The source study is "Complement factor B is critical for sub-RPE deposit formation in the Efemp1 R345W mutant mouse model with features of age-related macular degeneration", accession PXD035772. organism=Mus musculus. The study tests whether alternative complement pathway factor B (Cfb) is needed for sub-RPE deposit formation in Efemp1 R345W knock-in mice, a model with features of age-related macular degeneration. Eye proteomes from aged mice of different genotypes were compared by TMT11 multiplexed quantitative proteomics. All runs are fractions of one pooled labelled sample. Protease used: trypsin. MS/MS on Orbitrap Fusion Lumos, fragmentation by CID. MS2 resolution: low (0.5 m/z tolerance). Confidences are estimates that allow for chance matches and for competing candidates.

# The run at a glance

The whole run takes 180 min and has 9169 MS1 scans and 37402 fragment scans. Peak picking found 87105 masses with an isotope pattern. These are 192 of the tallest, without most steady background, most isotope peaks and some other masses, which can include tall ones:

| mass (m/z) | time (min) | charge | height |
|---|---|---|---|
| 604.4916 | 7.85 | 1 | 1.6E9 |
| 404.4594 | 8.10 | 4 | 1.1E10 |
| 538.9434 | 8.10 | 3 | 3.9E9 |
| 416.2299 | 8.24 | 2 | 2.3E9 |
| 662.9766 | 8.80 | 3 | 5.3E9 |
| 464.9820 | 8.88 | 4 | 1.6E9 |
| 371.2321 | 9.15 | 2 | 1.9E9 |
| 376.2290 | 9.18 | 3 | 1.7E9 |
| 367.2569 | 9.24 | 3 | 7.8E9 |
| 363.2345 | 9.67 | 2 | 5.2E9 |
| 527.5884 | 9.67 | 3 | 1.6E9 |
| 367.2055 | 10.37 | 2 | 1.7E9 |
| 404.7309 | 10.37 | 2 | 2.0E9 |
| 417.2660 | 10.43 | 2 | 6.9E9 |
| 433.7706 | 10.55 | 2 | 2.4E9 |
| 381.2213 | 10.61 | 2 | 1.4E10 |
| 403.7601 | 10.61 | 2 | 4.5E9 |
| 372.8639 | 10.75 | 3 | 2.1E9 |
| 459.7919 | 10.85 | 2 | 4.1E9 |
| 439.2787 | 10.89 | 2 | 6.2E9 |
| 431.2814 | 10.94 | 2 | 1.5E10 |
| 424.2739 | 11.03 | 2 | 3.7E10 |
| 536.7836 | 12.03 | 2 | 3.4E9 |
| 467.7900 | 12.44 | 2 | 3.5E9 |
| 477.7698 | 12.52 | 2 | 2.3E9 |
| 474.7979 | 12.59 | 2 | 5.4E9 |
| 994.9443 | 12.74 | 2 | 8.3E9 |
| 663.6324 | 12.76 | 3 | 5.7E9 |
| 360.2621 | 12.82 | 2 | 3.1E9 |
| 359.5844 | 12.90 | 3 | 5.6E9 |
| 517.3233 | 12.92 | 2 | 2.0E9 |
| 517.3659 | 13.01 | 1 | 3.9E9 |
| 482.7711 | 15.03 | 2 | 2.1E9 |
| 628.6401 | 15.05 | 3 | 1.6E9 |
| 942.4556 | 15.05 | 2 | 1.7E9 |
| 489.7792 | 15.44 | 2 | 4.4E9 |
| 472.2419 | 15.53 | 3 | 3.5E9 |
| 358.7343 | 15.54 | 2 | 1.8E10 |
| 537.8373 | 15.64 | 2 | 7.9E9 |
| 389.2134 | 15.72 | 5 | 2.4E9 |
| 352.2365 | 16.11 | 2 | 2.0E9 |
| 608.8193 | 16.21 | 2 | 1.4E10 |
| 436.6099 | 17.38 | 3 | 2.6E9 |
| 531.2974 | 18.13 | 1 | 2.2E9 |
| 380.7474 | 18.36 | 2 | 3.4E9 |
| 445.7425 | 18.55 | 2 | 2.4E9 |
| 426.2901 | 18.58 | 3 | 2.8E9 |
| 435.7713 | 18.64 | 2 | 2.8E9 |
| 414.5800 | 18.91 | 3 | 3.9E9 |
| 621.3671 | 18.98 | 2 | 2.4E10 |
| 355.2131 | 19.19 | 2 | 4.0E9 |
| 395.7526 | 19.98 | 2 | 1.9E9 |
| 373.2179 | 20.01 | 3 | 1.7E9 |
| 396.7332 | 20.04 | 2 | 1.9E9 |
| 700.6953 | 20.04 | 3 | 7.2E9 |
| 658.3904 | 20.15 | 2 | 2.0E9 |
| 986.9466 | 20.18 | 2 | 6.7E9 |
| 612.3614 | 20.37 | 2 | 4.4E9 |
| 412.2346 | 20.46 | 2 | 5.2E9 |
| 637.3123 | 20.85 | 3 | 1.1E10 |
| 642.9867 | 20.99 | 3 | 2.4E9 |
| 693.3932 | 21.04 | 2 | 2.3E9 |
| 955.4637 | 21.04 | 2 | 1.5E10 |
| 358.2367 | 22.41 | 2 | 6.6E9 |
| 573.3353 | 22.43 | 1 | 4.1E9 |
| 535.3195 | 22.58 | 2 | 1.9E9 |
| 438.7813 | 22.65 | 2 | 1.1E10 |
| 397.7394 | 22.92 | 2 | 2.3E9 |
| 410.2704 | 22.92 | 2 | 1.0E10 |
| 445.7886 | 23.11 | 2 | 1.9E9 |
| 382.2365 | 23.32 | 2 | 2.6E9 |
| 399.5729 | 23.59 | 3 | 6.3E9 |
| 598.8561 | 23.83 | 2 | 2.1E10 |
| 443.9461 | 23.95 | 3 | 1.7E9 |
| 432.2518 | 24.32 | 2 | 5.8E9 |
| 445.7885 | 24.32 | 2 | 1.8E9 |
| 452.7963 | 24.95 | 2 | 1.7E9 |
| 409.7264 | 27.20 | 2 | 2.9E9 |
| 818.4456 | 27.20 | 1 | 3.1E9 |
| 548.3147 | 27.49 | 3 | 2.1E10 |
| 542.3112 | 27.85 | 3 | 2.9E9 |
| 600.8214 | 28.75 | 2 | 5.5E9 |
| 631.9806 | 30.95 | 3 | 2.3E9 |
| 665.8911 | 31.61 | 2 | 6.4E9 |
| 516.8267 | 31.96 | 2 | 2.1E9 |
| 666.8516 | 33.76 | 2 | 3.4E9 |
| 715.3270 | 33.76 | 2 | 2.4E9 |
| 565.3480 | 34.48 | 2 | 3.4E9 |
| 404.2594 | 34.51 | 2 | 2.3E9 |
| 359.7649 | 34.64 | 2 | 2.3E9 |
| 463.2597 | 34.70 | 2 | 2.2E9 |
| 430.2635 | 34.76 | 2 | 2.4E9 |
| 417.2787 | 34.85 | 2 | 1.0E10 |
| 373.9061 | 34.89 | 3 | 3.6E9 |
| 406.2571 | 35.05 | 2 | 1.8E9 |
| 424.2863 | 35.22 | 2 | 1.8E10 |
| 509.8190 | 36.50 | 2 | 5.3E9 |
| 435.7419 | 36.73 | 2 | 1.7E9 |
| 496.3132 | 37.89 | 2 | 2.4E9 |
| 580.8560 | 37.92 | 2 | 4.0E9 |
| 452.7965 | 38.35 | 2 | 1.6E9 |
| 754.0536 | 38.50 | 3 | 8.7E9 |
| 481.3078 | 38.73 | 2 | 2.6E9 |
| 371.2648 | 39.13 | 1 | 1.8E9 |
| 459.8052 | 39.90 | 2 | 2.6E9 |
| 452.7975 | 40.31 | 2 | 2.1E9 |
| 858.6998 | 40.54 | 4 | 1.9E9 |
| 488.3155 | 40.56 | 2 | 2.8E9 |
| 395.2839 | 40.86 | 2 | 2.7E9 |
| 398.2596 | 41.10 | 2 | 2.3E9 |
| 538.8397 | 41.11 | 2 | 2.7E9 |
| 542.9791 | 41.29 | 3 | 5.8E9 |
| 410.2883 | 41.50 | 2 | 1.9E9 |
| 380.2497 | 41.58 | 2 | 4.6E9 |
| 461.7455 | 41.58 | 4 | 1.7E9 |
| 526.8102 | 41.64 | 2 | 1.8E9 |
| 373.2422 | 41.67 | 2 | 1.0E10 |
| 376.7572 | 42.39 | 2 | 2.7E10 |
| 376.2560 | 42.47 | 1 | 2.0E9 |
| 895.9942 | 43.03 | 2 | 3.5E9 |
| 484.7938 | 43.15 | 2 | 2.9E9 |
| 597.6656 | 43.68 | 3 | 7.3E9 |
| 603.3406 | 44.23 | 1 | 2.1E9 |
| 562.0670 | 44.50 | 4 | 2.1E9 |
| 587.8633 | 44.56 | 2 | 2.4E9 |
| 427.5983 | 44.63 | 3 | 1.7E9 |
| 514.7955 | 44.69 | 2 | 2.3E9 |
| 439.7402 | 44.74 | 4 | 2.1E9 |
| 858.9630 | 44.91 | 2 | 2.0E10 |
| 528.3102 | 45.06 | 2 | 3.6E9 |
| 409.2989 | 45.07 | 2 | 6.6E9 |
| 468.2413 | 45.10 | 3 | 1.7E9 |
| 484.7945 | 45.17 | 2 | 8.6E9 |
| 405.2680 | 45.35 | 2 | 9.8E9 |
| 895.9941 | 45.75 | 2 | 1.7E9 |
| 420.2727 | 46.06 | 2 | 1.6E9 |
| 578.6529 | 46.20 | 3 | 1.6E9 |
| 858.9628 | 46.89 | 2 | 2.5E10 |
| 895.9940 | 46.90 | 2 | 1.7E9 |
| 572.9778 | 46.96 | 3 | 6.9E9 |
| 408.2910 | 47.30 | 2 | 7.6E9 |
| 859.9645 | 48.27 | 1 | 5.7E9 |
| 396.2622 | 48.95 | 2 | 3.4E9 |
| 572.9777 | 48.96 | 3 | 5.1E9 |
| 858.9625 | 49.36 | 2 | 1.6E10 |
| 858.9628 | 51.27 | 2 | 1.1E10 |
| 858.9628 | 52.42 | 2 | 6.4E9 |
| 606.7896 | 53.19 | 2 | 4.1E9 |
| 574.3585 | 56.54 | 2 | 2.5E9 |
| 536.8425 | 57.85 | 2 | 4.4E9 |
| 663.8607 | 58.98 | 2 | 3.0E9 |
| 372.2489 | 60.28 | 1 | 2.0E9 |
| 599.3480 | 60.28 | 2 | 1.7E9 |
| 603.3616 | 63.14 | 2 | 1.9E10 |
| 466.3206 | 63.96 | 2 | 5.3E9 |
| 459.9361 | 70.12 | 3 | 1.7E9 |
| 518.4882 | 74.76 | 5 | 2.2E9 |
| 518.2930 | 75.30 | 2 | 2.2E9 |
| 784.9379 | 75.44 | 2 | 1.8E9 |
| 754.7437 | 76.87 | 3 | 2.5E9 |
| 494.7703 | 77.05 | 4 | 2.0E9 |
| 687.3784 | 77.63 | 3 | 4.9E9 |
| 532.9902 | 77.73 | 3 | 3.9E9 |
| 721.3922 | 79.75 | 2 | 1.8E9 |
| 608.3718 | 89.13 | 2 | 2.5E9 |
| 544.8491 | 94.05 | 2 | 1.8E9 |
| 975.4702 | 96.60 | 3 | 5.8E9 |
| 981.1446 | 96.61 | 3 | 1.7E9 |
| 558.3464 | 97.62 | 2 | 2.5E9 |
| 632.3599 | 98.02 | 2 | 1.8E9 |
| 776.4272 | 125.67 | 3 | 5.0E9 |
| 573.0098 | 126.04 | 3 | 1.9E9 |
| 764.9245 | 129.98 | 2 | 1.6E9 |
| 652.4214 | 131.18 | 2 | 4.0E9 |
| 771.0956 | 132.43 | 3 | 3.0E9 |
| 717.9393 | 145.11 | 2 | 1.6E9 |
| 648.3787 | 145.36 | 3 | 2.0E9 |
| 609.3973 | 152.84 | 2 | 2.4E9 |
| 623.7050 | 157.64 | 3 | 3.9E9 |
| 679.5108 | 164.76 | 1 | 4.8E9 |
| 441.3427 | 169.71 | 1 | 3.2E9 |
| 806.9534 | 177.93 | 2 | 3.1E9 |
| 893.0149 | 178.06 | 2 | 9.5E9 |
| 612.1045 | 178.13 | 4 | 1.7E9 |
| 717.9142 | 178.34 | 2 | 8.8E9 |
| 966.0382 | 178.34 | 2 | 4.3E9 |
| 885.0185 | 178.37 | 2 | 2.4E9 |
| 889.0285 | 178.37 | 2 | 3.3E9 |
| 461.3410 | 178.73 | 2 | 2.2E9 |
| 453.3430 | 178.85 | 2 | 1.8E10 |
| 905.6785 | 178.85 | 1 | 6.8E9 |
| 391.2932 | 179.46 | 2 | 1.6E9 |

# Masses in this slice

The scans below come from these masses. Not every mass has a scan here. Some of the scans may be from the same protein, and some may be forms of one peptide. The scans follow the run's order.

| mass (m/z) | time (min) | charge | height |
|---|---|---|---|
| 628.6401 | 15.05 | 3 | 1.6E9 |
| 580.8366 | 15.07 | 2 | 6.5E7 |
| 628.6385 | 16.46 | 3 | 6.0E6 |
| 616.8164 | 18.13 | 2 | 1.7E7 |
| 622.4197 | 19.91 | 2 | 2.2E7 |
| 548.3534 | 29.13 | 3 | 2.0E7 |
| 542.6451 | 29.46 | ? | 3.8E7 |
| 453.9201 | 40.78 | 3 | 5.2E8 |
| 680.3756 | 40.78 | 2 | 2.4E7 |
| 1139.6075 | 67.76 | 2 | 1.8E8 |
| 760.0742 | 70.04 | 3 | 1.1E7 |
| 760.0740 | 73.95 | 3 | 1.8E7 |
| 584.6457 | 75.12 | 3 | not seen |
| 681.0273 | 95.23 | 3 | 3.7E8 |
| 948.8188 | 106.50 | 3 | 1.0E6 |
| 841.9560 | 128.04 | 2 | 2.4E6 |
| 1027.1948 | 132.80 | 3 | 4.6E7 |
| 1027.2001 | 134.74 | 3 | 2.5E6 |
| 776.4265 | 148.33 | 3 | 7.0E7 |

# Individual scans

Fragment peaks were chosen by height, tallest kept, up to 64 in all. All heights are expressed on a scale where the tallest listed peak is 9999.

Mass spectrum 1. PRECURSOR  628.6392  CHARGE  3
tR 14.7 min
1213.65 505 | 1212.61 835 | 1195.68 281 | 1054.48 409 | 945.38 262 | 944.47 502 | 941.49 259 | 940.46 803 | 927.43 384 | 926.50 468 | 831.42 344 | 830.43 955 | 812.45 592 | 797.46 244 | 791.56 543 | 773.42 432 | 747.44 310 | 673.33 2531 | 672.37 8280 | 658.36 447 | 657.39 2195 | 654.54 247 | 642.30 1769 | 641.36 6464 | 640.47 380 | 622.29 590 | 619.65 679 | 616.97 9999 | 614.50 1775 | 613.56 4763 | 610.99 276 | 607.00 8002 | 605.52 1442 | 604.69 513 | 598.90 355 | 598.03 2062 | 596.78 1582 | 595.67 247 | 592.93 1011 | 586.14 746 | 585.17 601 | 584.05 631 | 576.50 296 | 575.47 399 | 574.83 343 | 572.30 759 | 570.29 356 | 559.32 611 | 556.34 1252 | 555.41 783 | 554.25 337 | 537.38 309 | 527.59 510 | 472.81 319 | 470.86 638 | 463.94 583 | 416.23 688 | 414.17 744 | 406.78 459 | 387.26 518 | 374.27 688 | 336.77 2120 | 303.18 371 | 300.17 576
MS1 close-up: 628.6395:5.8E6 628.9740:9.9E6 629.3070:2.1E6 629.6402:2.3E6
Candidates, best first:
- (tmt)-GEPGAP(ox)GENGTP(ox)GQAGAR - 45%
- (tmt)-GEP(ox)GAPGENGTP(ox)GQAGAR - 25%
Protein: Collagen alpha-2(I) chain (Col1a2, Q01149), if the peptide is right
Ions assigned (top candidate):
  303.18 y3
  336.77 y7^2+
  374.27 y4
  387.26 y8^2+
  416.23 b2
  472.81 y10^2+
  537.38 y11^2+
  556.34 b10^2+
  559.32 y6
  570.29 b4
  598.03 b11-H2O^2+
  607.00 b11^2+
  622.29 y13^2+
  641.36 b5
  642.30 b5 M+1
  672.37 y7
  673.33 y7 M+1
  773.42 y8
  812.45 y9-H2O
  830.43 y9
  831.42 y9 M+1
  926.50 y10-H2O
  940.46 b8
  941.49 b8 M+1
  944.47 y10
  945.38 y10 M+1
  1054.48 b9
  1212.61 b11
  1213.65 b11 M+1

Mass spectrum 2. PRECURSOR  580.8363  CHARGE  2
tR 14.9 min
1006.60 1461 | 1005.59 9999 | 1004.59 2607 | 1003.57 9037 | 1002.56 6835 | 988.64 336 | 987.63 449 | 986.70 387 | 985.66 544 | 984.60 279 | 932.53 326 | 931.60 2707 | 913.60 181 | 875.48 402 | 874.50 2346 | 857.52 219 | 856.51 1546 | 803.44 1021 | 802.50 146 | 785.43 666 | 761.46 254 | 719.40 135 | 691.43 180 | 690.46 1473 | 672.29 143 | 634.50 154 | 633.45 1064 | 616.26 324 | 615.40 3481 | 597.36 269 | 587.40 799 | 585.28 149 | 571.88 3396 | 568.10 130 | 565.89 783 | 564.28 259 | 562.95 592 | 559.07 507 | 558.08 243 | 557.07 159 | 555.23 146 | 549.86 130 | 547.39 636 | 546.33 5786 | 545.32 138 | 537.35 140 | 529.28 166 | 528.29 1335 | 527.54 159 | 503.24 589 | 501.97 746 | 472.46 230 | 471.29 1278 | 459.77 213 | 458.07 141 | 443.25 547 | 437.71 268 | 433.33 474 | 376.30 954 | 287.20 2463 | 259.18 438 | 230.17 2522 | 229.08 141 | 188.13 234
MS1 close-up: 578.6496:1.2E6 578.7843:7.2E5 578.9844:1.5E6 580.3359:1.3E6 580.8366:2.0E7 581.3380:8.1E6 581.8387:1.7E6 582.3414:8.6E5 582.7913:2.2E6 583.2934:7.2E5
Candidates, best first:
- (tmt)-GP(ox)AGSP(ox)GK(tmt) - 90%
Protein: Collagen alpha-2(I) chain (Col1a2, Q01149)
Ions assigned:
  259.18 a1
  287.20 b1
  376.30 y1
  433.33 y2
  437.71 y7^2+
  443.25 a3
  471.29 b3
  472.46 b3 M+1
  528.29 b4
  546.33 y3
  547.39 y3 M+1
  571.88 precursor-H2O^2+
  587.40 a5
  597.36 b5-H2O
  615.40 b5
  616.26 b5 M+1
  633.45 y4
  634.50 y4 M+1
  690.46 y5
  691.43 y5 M+1
  761.46 y6
  785.43 b7
  856.51 y7-H2O
  874.50 y7
  875.48 y7 M+1

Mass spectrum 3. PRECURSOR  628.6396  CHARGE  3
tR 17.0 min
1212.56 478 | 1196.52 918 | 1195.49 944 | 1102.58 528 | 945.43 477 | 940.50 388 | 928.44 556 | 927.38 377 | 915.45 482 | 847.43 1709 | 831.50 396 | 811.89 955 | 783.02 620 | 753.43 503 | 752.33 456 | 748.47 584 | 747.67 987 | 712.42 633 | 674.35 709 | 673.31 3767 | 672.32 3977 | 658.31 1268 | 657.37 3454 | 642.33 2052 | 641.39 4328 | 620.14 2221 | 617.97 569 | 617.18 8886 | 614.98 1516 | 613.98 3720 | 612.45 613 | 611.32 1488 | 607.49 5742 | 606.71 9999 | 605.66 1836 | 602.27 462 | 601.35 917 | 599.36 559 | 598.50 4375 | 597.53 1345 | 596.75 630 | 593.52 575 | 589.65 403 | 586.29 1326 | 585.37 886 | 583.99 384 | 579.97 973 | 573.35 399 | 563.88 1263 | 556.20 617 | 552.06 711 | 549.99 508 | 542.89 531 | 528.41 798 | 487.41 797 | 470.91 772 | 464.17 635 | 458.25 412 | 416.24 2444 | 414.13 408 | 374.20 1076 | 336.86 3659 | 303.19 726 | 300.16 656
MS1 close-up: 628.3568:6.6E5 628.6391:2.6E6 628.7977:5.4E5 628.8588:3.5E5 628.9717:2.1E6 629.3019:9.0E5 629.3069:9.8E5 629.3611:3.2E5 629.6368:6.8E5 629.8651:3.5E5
Candidates, best first:
- (tmt)-GEP(ox)GAPGENGTP(ox)GQAGAR - 35%
Protein: Collagen alpha-2(I) chain (Col1a2, Q01149), if the peptide is right
Ions assigned:
  303.19 y3
  336.86 y7^2+
  374.20 y4
  416.24 b2
  586.29 b4
  606.71 b11^2+
  613.98 y13^2+
  657.37 b5
  658.31 b5 M+1
  672.32 y7
  927.38 y10-NH3
  940.50 b8
  1195.49 b11-NH3
  1212.56 b11

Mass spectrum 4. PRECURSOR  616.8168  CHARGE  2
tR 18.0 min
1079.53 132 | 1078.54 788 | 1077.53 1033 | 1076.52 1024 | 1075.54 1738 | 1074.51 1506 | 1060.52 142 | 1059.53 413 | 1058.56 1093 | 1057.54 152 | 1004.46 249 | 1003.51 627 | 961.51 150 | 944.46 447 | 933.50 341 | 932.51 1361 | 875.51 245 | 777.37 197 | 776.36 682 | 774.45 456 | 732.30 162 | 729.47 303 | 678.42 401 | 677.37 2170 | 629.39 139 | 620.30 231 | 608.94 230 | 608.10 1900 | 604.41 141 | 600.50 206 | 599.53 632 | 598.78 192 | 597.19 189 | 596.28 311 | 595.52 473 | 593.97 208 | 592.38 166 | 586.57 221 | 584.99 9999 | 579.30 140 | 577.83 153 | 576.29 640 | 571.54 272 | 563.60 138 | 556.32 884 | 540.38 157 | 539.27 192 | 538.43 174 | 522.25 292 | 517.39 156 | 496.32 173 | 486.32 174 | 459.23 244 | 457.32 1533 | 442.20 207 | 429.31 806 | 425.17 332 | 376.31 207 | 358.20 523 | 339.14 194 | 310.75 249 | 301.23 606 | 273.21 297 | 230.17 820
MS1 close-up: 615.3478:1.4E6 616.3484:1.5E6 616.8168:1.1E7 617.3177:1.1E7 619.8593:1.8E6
Candidates, best first: no reliable match

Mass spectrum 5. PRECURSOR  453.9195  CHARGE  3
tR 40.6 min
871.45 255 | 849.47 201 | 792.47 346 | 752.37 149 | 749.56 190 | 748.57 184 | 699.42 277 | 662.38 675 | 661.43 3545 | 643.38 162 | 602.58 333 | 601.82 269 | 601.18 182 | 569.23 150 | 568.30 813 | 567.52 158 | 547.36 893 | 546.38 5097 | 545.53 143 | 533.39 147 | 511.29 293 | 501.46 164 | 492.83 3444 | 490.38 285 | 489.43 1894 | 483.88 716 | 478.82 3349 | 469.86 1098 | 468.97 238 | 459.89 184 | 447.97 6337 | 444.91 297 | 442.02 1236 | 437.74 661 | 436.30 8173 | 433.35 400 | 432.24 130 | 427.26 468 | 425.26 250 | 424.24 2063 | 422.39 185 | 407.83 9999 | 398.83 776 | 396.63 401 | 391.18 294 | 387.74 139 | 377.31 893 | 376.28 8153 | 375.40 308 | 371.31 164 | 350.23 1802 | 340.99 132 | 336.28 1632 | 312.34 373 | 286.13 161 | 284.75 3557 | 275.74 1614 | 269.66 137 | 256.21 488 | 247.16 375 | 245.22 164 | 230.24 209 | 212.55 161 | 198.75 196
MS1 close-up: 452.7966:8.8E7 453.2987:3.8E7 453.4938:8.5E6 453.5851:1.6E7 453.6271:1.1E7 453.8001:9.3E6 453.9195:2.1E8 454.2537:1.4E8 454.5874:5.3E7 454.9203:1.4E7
Candidates, best first:
- (tmt)-GHSGMDGLK(tmt) - 99%
Protein: Collagen alpha-2(I) chain (Col1a2, Q01149)
Ions assigned:
  256.21 b3^2+
  275.74 b4-H2O^2+
  284.75 b4^2+
  350.23 b5^2+
  376.28 y1
  377.31 y1 M+1
  398.83 b6-H2O^2+
  407.83 b6^2+
  424.24 b2
  427.26 b7-H2O^2+
  436.30 b7^2+
  447.97 precursor-H2O^3+
  468.97 y7^2+
  483.88 b8-H2O^2+
  489.43 y2
  490.38 y2 M+1
  492.83 b8^2+
  511.29 b3
  546.38 y3
  547.36 y3 M+1
  568.30 b4
  569.23 b4 M+1
  661.43 y4
  662.38 y4 M+1
  699.42 b5
  792.47 y5
  849.47 y6
  871.45 b7

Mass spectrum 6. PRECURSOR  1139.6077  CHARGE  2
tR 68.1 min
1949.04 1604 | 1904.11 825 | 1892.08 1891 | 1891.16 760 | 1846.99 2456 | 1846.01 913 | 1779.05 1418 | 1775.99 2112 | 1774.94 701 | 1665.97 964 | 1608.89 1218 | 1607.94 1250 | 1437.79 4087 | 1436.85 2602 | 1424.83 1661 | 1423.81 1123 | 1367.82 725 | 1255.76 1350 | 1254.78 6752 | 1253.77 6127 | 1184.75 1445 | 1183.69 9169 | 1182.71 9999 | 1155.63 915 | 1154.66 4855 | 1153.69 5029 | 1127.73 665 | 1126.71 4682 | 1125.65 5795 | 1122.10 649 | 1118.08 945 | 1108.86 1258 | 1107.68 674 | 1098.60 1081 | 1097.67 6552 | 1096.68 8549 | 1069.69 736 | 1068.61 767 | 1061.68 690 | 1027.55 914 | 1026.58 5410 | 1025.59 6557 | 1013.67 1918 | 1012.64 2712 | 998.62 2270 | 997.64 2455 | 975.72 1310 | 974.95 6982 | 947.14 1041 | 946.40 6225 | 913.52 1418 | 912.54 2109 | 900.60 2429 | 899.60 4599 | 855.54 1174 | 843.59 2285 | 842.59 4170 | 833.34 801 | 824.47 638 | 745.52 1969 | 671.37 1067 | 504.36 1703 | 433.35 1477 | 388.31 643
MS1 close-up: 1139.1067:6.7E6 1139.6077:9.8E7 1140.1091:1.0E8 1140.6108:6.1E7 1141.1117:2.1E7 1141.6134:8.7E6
Candidates, best first:
- (tmt)-TGP(ox)P(ox)GPSGIAGP(ox)P(ox)GPP(ox)GAAGK(tmt) - 65%
Protein: Collagen alpha-2(I) chain (Col1a2, Q01149), if the peptide is right
Ions assigned:
  388.31 b2
  433.35 y2
  504.36 y3
  671.37 b5
  745.52 y6
  833.34 y17^2+
  842.59 y7
  843.59 y7 M+1
  855.54 b7
  899.60 y8
  900.60 y8 M+1
  912.54 b8
  913.52 b8 M+1
  946.40 y19^2+
  974.95 y20^2+
  997.64 a9
  1012.64 y9
  1013.67 y9 M+1
  1025.59 b9
  1026.58 b9 M+1
  1068.61 a10
  1096.68 b10
  1097.67 b10 M+1
  1107.68 y10-H2O
  1125.65 y10
  1126.71 y10 M+1
  1153.69 b11
  1182.71 y11
  1183.69 y11 M+1
  1253.77 y12
  1423.81 y14
  1436.85 b14
  1607.94 y16
  1608.89 y16 M+1
  1774.94 b18
  1846.01 b19
  1891.16 y19

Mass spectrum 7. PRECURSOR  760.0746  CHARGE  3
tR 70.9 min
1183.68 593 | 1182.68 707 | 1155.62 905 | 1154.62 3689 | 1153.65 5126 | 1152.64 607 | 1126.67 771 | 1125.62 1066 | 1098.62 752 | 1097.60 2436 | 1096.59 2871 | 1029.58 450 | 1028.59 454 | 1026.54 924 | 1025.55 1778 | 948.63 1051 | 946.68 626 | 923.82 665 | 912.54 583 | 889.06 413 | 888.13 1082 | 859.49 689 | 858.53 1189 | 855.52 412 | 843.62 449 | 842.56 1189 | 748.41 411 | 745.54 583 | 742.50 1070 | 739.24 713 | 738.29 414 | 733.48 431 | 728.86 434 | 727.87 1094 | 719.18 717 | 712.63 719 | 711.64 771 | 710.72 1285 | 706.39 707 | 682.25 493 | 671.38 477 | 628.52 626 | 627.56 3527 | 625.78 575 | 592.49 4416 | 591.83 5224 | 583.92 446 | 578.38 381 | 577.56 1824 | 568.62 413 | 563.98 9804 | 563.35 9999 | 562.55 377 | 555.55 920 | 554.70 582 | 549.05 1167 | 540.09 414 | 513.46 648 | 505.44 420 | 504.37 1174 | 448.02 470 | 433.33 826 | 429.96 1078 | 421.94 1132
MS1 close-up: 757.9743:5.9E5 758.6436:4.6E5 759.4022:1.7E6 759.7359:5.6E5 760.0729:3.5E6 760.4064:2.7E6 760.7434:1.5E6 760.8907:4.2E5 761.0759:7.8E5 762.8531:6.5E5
Candidates, best first:
- (tmt)-TGP(ox)P(ox)GPSGIAGPP(ox)GP(ox)P(ox)GAAGK(tmt) - 55%
- (tmt)-TGPP(ox)GP(ox)SGIAGPP(ox)GP(ox)P(ox)GAAGK(tmt) - 10%
Protein: Collagen alpha-2(I) chain (Col1a2, Q01149), if the peptide is right
Ions assigned (top candidate):
  429.96 y7^2+
  433.33 y2
  504.37 y3
  505.44 y3 M+1
  549.05 b10^2+
  563.35 y10^2+
  577.56 b11^2+
  591.83 y11^2+
  627.56 y12^2+
  671.38 b5
  710.72 b14^2+
  745.54 y6
  855.52 b7
  858.53 y7
  859.49 y7 M+1
  888.13 b18^2+
  912.54 b8
  1025.55 b9
  1026.54 b9 M+1
  1028.59 y9
  1096.59 b10
  1097.60 b10 M+1
  1125.62 y10
  1126.67 y10 M+1
  1153.65 b11
  1154.62 b11 M+1
  1182.68 y11
  1183.68 y11 M+1

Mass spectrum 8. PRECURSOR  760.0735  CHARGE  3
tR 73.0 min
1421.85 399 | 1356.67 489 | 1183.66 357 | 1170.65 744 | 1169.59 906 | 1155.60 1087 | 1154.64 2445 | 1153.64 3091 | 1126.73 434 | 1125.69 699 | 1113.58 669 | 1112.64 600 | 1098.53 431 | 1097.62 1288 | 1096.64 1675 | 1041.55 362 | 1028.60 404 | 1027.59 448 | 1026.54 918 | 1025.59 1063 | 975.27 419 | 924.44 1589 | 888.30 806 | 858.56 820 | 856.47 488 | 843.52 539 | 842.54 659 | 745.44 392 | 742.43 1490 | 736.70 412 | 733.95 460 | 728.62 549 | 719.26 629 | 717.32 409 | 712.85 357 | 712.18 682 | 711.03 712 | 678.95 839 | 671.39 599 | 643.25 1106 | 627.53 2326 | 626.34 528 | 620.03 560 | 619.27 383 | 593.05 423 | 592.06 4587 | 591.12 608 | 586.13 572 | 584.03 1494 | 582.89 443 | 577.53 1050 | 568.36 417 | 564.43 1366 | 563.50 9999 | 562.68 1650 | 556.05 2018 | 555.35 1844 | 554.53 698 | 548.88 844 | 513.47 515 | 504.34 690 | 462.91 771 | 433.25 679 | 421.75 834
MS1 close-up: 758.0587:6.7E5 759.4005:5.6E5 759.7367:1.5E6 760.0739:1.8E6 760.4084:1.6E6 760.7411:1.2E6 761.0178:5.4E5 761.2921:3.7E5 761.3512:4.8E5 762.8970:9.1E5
Candidates, best first:
- (tmt)-TGP(ox)P(ox)GPSGIAGPP(ox)GP(ox)P(ox)GAAGK(tmt) - 20%
- (tmt)-TGP(ox)P(ox)GPSGIAGP(ox)P(ox)GPP(ox)GAAGK(tmt) - 15%
Protein: Collagen alpha-2(I) chain (Col1a2, Q01149), if the peptide is right
Ions assigned (top candidate):
  433.25 y2
  504.34 y3
  548.88 b10^2+
  563.50 y10^2+
  568.36 b11-H2O^2+
  577.53 b11^2+
  592.06 y11^2+
  627.53 y12^2+
  671.39 b5
  711.03 b14^2+
  745.44 y6
  858.56 y7
  888.30 b18^2+
  1025.59 b9
  1096.64 b10
  1097.62 b10 M+1
  1125.69 y10
  1126.73 y10 M+1
  1153.64 b11
  1154.64 b11 M+1

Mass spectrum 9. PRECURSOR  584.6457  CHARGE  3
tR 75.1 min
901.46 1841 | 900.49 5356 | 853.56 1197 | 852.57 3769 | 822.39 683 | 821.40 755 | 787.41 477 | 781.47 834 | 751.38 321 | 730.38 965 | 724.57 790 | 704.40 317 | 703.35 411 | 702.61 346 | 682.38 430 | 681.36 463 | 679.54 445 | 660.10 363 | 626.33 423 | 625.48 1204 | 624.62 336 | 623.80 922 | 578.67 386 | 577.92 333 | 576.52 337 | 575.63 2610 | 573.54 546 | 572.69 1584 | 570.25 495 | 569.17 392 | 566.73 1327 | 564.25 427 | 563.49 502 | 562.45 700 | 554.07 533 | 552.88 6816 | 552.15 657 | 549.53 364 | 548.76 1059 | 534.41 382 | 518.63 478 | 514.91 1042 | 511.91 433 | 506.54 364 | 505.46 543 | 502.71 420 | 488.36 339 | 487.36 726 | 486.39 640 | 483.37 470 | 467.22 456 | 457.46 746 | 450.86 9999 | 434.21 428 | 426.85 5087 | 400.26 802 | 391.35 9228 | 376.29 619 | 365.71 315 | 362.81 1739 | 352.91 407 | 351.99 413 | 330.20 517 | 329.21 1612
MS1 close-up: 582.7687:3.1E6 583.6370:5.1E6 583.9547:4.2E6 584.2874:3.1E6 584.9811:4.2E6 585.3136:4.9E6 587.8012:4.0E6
Candidates, best first:
- (tmt)-GIPGAVGAP(ox)GPAGASGDR - 90%
Protein: Collagen alpha-2(I) chain (Col1a2, Q01149)
Ions assigned:
  329.21 y3-H2O
  362.81 b6^2+
  391.35 b7^2+
  400.26 b2
  426.85 b8^2+
  434.21 y4
  450.86 y10^2+
  486.39 y11^2+
  514.91 y12^2+
  625.48 b5
  626.33 b5 M+1
  730.38 y8
  781.47 b7
  787.41 y9
  852.57 b8
  853.56 b8 M+1
  900.49 y10
  901.46 y10 M+1

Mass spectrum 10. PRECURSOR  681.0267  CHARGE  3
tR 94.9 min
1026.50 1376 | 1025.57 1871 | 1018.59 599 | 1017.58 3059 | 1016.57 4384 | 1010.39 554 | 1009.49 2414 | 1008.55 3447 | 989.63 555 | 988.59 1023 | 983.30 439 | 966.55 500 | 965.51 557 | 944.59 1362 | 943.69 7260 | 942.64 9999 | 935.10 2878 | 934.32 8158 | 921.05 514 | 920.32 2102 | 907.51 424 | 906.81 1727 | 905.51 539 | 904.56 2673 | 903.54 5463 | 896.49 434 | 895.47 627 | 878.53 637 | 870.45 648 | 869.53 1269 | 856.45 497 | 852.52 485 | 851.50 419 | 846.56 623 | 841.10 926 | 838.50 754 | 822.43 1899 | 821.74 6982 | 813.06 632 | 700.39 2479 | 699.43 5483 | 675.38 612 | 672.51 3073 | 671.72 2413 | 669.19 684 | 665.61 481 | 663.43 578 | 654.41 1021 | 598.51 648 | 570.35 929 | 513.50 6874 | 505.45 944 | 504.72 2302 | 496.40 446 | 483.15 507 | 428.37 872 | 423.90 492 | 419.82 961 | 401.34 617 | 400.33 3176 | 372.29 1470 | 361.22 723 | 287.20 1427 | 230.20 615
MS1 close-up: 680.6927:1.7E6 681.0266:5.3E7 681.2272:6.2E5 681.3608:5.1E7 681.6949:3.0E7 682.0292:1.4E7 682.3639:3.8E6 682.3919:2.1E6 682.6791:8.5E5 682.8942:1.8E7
Candidates, best first:
- (tmt)-GLP(ox)GEFGLP(ox)GPAGP(ox)RGER - 55%
- (tmt)-GLP(ox)GEFGLP(ox)GP(ox)AGPRGER - 15%
Protein: Collagen alpha-2(I) chain (Col1a2, Q01149), if the peptide is right
Ions assigned (top candidate):
  287.20 b1
  361.22 y3
  372.29 a2
  400.33 b2
  401.34 b2 M+1
  428.37 y8^2+
  513.50 y10^2+
  570.35 b4
  598.51 y12^2+
  671.72 y13^2+
  699.43 b5
  700.39 b5 M+1
  821.74 y16^2+
  838.50 y8-NH3
  841.10 b15^2+
  846.56 b6
  869.53 b16^2+
  895.47 y9-NH3
  896.49 y9-NH3 M+1
  903.54 b7
  904.56 b7 M+1
  934.32 b17^2+
  988.59 a8
  1016.57 b8
  1017.58 b8 M+1
  1025.57 y10
  1026.50 y10 M+1

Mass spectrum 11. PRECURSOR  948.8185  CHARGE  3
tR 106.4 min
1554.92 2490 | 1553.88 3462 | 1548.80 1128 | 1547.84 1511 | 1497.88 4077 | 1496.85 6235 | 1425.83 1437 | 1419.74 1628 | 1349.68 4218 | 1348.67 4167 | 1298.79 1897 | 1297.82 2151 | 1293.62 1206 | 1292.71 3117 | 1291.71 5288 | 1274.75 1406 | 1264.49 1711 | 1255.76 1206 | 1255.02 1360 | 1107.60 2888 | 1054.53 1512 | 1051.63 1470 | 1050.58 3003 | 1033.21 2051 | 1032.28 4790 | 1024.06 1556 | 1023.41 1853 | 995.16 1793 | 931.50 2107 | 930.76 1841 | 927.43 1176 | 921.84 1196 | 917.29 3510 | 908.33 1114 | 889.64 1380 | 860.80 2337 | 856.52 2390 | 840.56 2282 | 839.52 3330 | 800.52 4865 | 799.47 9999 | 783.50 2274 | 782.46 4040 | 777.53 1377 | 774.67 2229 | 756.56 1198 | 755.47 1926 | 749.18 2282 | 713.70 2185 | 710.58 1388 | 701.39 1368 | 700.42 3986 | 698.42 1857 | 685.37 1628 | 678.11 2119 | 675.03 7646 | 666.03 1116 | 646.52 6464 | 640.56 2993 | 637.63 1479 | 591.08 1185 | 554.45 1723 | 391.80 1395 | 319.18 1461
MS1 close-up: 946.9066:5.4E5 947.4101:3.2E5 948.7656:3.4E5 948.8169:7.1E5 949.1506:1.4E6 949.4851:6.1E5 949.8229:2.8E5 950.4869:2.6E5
Candidates, best first:
- (tmt)-GENGIVGPTGSVGAAGPSGPNGPP(ox)GPVGSR - 35%
Protein: Collagen alpha-2(I) chain (Col1a2, Q01149), if the peptide is right
Ions assigned:
  319.18 y3
  391.80 y8^2+
  554.45 y12^2+ or y6-H2O
  646.52 y14^2+
  666.03 y15-H2O^2+
  675.03 y15^2+
  685.37 y7
  700.42 b5
  701.39 b5 M+1
  710.58 y16^2+
  749.18 b15^2+
  774.67 y18^2+
  777.53 b16^2+
  782.46 y8
  783.50 y8 M+1
  799.47 b6
  800.52 b6 M+1
  839.52 y9
  840.56 y9 M+1
  856.52 b7
  995.16 y23^2+
  1023.41 y24^2+ or b22-H2O^2+
  1032.28 b22^2+
  1050.58 y11
  1051.63 y11 M+1
  1054.53 b9
  1107.60 y12
  1274.75 y14-NH3
  1291.71 y14
  1292.71 y14 M+1
  1297.82 b12
  1298.79 b12 M+1
  1348.67 y15
  1349.68 y15 M+1
  1419.74 y16
  1425.83 b14
  1496.85 b15
  1497.88 b15 M+1
  1547.84 y18
  1548.80 y18 M+1
  1553.88 b16
  1554.92 b16 M+1

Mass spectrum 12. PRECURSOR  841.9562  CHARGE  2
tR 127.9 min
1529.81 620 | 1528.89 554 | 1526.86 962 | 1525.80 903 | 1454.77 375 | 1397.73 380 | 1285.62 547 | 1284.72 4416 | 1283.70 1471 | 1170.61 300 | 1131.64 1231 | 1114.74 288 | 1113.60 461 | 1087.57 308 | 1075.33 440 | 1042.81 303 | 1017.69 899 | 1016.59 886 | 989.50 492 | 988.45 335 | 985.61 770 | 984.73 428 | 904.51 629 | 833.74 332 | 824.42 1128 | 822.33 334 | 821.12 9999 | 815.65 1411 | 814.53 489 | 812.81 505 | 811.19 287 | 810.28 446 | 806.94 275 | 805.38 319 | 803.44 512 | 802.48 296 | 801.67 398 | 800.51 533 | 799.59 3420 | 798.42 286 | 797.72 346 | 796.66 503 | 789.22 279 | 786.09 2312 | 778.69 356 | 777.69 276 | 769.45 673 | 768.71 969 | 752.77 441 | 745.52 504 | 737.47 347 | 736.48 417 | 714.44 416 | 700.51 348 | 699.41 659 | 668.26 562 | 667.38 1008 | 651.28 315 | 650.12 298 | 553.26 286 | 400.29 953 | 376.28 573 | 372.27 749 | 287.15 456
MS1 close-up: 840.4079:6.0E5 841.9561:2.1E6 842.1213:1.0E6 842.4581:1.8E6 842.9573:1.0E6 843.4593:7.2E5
Candidates, best first:
- (tmt)-GLP(ox)GEFGLP(ox)GPAGPR - 20%
- (tmt)-GLP(ox)GEFGLPGPAGP(ox)R - 10%
Protein: Collagen alpha-2(I) chain (Col1a2, Q01149), if the peptide is right
Ions assigned (top candidate):
  287.15 b1
  372.27 a2
  400.29 y4 or b2
  667.38 y7
  668.26 y7 M+1
  699.41 b5
  700.51 b5 M+1
  1016.59 b8
  1113.60 y11
  1114.74 y11 M+1
  1170.61 y12
  1283.70 y13 or b11

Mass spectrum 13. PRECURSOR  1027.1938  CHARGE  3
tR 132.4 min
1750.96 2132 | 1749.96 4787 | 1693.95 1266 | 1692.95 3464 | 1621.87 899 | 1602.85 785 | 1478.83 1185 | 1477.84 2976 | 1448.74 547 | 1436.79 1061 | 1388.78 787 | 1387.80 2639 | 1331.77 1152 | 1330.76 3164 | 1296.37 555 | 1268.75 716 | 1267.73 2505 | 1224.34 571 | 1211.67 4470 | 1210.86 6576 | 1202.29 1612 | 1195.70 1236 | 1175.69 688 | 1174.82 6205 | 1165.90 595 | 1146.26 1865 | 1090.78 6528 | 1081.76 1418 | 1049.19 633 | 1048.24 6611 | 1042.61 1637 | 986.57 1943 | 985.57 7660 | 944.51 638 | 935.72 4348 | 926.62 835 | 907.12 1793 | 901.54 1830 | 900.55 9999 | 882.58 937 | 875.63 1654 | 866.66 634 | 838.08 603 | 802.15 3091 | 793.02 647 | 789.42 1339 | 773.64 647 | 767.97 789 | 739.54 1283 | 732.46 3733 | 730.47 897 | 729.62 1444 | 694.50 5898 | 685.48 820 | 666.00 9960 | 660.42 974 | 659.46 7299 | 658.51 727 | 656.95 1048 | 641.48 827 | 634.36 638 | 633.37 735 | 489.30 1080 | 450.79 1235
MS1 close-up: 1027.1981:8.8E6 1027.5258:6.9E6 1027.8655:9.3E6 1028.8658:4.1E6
Candidates, best first:
- (tmt)-GSDGSVGPVGPAGPIGSAGP(ox)P(ox)GFP(ox)GAP(ox)GP(ox)K(tmt) - 70%
Protein: Collagen alpha-2(I) chain (Col1a2, Q01149), if the peptide is right
Ions assigned:
  450.79 y7^2+
  489.30 b3 or y2
  633.37 b5
  641.48 y4-H2O
  659.46 y4
  660.42 y4 M+1
  666.00 y11^2+
  694.50 y12^2+
  732.46 b6
  739.54 b15^2+
  767.97 b16^2+
  773.64 y14^2+
  789.42 b7
  793.02 y15-H2O^2+
  802.15 y15^2+
  838.08 b18-H2O^2+
  866.66 b19-H2O^2+
  875.63 b19^2+
  882.58 y7-H2O
  900.55 y7
  901.54 y7 M+1
  907.12 y17^2+
  926.62 y18-H2O^2+
  935.72 y18^2+
  985.57 b9
  986.57 b9 M+1
  1042.61 b10
  1048.24 y21^2+
  1081.76 b23-H2O^2+
  1090.78 b23^2+
  1146.26 y23^2+
  1165.90 y24-H2O^2+
  1174.82 y24^2+
  1202.29 b26-H2O^2+
  1210.86 b12 or b26^2+
  1224.34 y25^2+
  1330.76 y11
  1331.77 y11 M+1
  1387.80 y12
  1388.78 y12 M+1
  1477.84 b15
  1478.83 b15 M+1
  1602.85 y15
  1621.87 b17
  1692.95 b18
  1693.95 b18 M+1
  1749.96 b19
  1750.96 b19 M+1

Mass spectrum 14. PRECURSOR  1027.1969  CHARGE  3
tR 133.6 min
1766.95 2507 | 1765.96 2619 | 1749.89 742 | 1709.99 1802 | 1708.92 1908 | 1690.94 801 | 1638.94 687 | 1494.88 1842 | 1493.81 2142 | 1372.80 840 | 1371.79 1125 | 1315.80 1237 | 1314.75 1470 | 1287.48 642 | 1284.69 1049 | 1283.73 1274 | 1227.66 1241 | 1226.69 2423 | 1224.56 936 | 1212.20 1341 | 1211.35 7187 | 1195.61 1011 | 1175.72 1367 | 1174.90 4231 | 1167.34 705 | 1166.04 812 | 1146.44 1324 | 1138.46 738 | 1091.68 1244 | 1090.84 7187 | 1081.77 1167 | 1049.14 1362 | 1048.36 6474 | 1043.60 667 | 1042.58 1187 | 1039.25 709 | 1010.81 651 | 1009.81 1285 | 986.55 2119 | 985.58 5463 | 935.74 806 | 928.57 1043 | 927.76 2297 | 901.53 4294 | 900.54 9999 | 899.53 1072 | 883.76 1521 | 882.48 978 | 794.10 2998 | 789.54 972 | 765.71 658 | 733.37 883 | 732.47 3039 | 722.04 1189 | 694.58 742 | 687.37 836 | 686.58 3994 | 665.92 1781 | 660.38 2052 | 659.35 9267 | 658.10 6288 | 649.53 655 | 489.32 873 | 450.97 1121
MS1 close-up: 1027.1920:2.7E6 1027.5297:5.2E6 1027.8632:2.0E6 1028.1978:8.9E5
Candidates, best first:
- (tmt)-GSDGSVGPVGP(ox)AGPIGSAGPP(ox)GFP(ox)GAP(ox)GP(ox)K(tmt) - 65%
Protein: Collagen alpha-2(I) chain (Col1a2, Q01149), if the peptide is right
Ions assigned:
  450.97 y7^2+
  489.32 b3 or y2
  658.10 y11^2+
  659.35 y4
  660.38 y4 M+1
  686.58 y12^2+
  722.04 y13^2+
  732.47 b6
  733.37 b6 M+1
  765.71 y14^2+
  789.54 b7
  794.10 y15^2+
  882.48 y7-H2O
  883.76 b19^2+
  900.54 y7
  901.53 y7 M+1
  927.76 y18^2+
  985.58 b9
  986.55 b9 M+1
  1039.25 y21-H2O^2+
  1042.58 b10
  1043.60 b10 M+1
  1048.36 y21^2+
  1081.77 b23-H2O^2+
  1090.84 b23^2+
  1146.44 y23^2+
  1174.90 y24^2+
  1211.35 b26^2+
  1224.56 y25^2+
  1226.69 b12
  1227.66 b12 M+1
  1283.73 b13
  1284.69 b13 M+1
  1314.75 y11
  1315.80 y11 M+1
  1371.79 y12
  1372.80 y12 M+1
  1493.81 b15
  1494.88 b15 M+1
  1690.94 b18-H2O
  1708.92 b18
  1709.99 b18 M+1
  1765.96 b19
  1766.95 b19 M+1

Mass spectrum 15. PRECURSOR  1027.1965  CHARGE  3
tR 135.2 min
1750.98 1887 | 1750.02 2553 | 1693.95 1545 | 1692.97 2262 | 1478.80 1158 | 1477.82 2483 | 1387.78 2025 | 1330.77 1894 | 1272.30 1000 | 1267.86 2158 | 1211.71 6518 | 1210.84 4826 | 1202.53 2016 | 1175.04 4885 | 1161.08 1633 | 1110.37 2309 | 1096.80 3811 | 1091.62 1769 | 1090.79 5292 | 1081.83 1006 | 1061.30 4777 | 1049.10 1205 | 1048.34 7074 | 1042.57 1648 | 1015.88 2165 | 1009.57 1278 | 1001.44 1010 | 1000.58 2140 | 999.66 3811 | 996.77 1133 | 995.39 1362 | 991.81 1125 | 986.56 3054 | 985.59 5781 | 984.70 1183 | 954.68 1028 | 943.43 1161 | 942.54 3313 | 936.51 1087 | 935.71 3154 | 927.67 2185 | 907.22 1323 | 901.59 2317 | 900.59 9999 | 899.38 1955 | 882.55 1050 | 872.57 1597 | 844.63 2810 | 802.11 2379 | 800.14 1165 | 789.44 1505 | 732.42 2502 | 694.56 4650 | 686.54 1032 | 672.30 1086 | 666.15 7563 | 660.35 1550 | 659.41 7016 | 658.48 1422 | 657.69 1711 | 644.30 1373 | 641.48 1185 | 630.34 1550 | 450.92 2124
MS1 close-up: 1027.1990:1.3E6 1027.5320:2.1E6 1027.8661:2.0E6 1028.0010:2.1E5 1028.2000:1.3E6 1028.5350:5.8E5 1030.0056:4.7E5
Candidates, best first:
- (tmt)-GSDGSVGPVGPAGPIGSAGP(ox)P(ox)GFP(ox)GAP(ox)GP(ox)K(tmt) - 35%
Protein: Collagen alpha-2(I) chain (Col1a2, Q01149), if the peptide is right
Ions assigned:
  450.92 y7^2+
  641.48 y4-H2O
  659.41 y4
  660.35 y4 M+1
  666.15 y11^2+
  694.56 y12^2+
  732.42 b6
  789.44 b7
  802.11 y15^2+
  882.55 y7-H2O
  900.59 y7
  901.59 y7 M+1
  907.22 y17^2+
  935.71 y18^2+
  985.59 b9
  986.56 b9 M+1
  1042.57 b10
  1048.34 y21^2+
  1081.83 b23-H2O^2+
  1090.79 b23^2+
  1175.04 y24^2+
  1210.84 b12 or b26^2+
  1330.77 y11
  1387.78 y12
  1477.82 b15
  1478.80 b15 M+1
  1692.97 b18
  1693.95 b18 M+1
  1750.02 b19
  1750.98 b19 M+1

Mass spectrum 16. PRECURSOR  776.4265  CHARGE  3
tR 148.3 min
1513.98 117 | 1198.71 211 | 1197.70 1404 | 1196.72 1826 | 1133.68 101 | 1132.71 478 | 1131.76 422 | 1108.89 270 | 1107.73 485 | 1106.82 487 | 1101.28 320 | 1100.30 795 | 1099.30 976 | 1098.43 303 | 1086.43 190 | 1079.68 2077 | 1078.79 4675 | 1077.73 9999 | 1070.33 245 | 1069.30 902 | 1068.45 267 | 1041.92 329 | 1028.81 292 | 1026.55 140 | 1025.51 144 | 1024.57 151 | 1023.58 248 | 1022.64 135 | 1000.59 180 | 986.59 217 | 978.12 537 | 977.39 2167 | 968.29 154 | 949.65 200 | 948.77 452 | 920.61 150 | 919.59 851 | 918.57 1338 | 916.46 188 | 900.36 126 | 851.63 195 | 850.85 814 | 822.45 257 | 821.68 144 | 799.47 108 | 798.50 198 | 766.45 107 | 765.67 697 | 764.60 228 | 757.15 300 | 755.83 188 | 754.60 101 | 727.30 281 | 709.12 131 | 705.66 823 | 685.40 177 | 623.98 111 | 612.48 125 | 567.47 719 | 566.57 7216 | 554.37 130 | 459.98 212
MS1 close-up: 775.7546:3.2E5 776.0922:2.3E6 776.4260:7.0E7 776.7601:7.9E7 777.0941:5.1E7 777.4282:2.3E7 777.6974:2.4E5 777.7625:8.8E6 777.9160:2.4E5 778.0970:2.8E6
Candidates, best first:
- (tmt)-EGP(ox)VGLP(ox)GIDGRPGPIGPAGPR - 55%
Protein: Collagen alpha-2(I) chain (Col1a2, Q01149), if the peptide is right
Ions assigned:
  459.98 y10^2+
  566.57 y12^2+
  705.66 b12^2+
  764.60 y8
  765.67 y16^2+
  850.85 y18^2+
  918.57 y10
  919.59 y10 M+1
  1028.81 b20^2+
  1131.76 y12
  1196.72 b10
  1197.70 b10 M+1

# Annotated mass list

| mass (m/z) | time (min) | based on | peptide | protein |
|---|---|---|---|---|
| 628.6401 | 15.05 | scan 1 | (tmt)-GEPGAP(ox)GENGTP(ox)GQAGAR (only a guess) | Col1a2, if the peptide is right |
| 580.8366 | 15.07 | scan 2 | (tmt)-GP(ox)AGSP(ox)GK(tmt) | Col1a2 |
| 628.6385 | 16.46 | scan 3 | (tmt)-GEP(ox)GAPGENGTP(ox)GQAGAR (only a guess) | Col1a2, if the peptide is right |
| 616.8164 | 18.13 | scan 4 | no label | - |
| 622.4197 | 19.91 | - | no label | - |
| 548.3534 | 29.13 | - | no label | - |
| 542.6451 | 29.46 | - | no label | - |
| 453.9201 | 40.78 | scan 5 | (tmt)-GHSGMDGLK(tmt) | Col1a2 |
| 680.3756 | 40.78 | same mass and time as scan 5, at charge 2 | (tmt)-GHSGMDGLK(tmt) | Col1a2 |
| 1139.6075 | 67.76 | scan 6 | (tmt)-TGP(ox)P(ox)GPSGIAGP(ox)P(ox)GPP(ox)GAAGK(tmt) (uncertain) | Col1a2, if the peptide is right |
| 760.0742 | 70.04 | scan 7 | (tmt)-TGP(ox)P(ox)GPSGIAGPP(ox)GP(ox)P(ox)GAAGK(tmt) (uncertain) | Col1a2, if the peptide is right |
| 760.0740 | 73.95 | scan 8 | (tmt)-TGP(ox)P(ox)GPSGIAGPP(ox)GP(ox)P(ox)GAAGK(tmt) (only a guess) | Col1a2, if the peptide is right |
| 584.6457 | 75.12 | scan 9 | (tmt)-GIPGAVGAP(ox)GPAGASGDR | Col1a2 |
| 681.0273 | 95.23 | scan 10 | (tmt)-GLP(ox)GEFGLP(ox)GPAGP(ox)RGER (uncertain) | Col1a2, if the peptide is right |
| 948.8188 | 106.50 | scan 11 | (tmt)-GENGIVGPTGSVGAAGPSGPNGPP(ox)GPVGSR (only a guess) | Col1a2, if the peptide is right |
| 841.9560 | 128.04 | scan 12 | (tmt)-GLP(ox)GEFGLP(ox)GPAGPR (only a guess) | Col1a2, if the peptide is right |
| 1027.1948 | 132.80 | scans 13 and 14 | (tmt)-GSDGSVGPVGPAGPIGSAGP(ox)P(ox)GFP(ox)GAP(ox)GP(ox)K(tmt) (uncertain) | Col1a2, if the peptide is right |
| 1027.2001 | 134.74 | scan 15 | (tmt)-GSDGSVGPVGPAGPIGSAGP(ox)P(ox)GFP(ox)GAP(ox)GP(ox)K(tmt) (only a guess) | Col1a2, if the peptide is right |
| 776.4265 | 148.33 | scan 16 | (tmt)-EGP(ox)VGLP(ox)GIDGRPGPIGPAGPR (uncertain) | Col1a2, if the peptide is right |

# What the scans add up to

- Scans 2, 5 and 9: 3 peptides of Collagen alpha-2(I) chain (Col1a2, Q01149). These scans cover residues 139-146, 187-195 and 682-699 of its 1372 residues. Scans 1, 3, 6, 7, 8, 10, 11, 12, 13, 14, 15 and 16 may belong here too.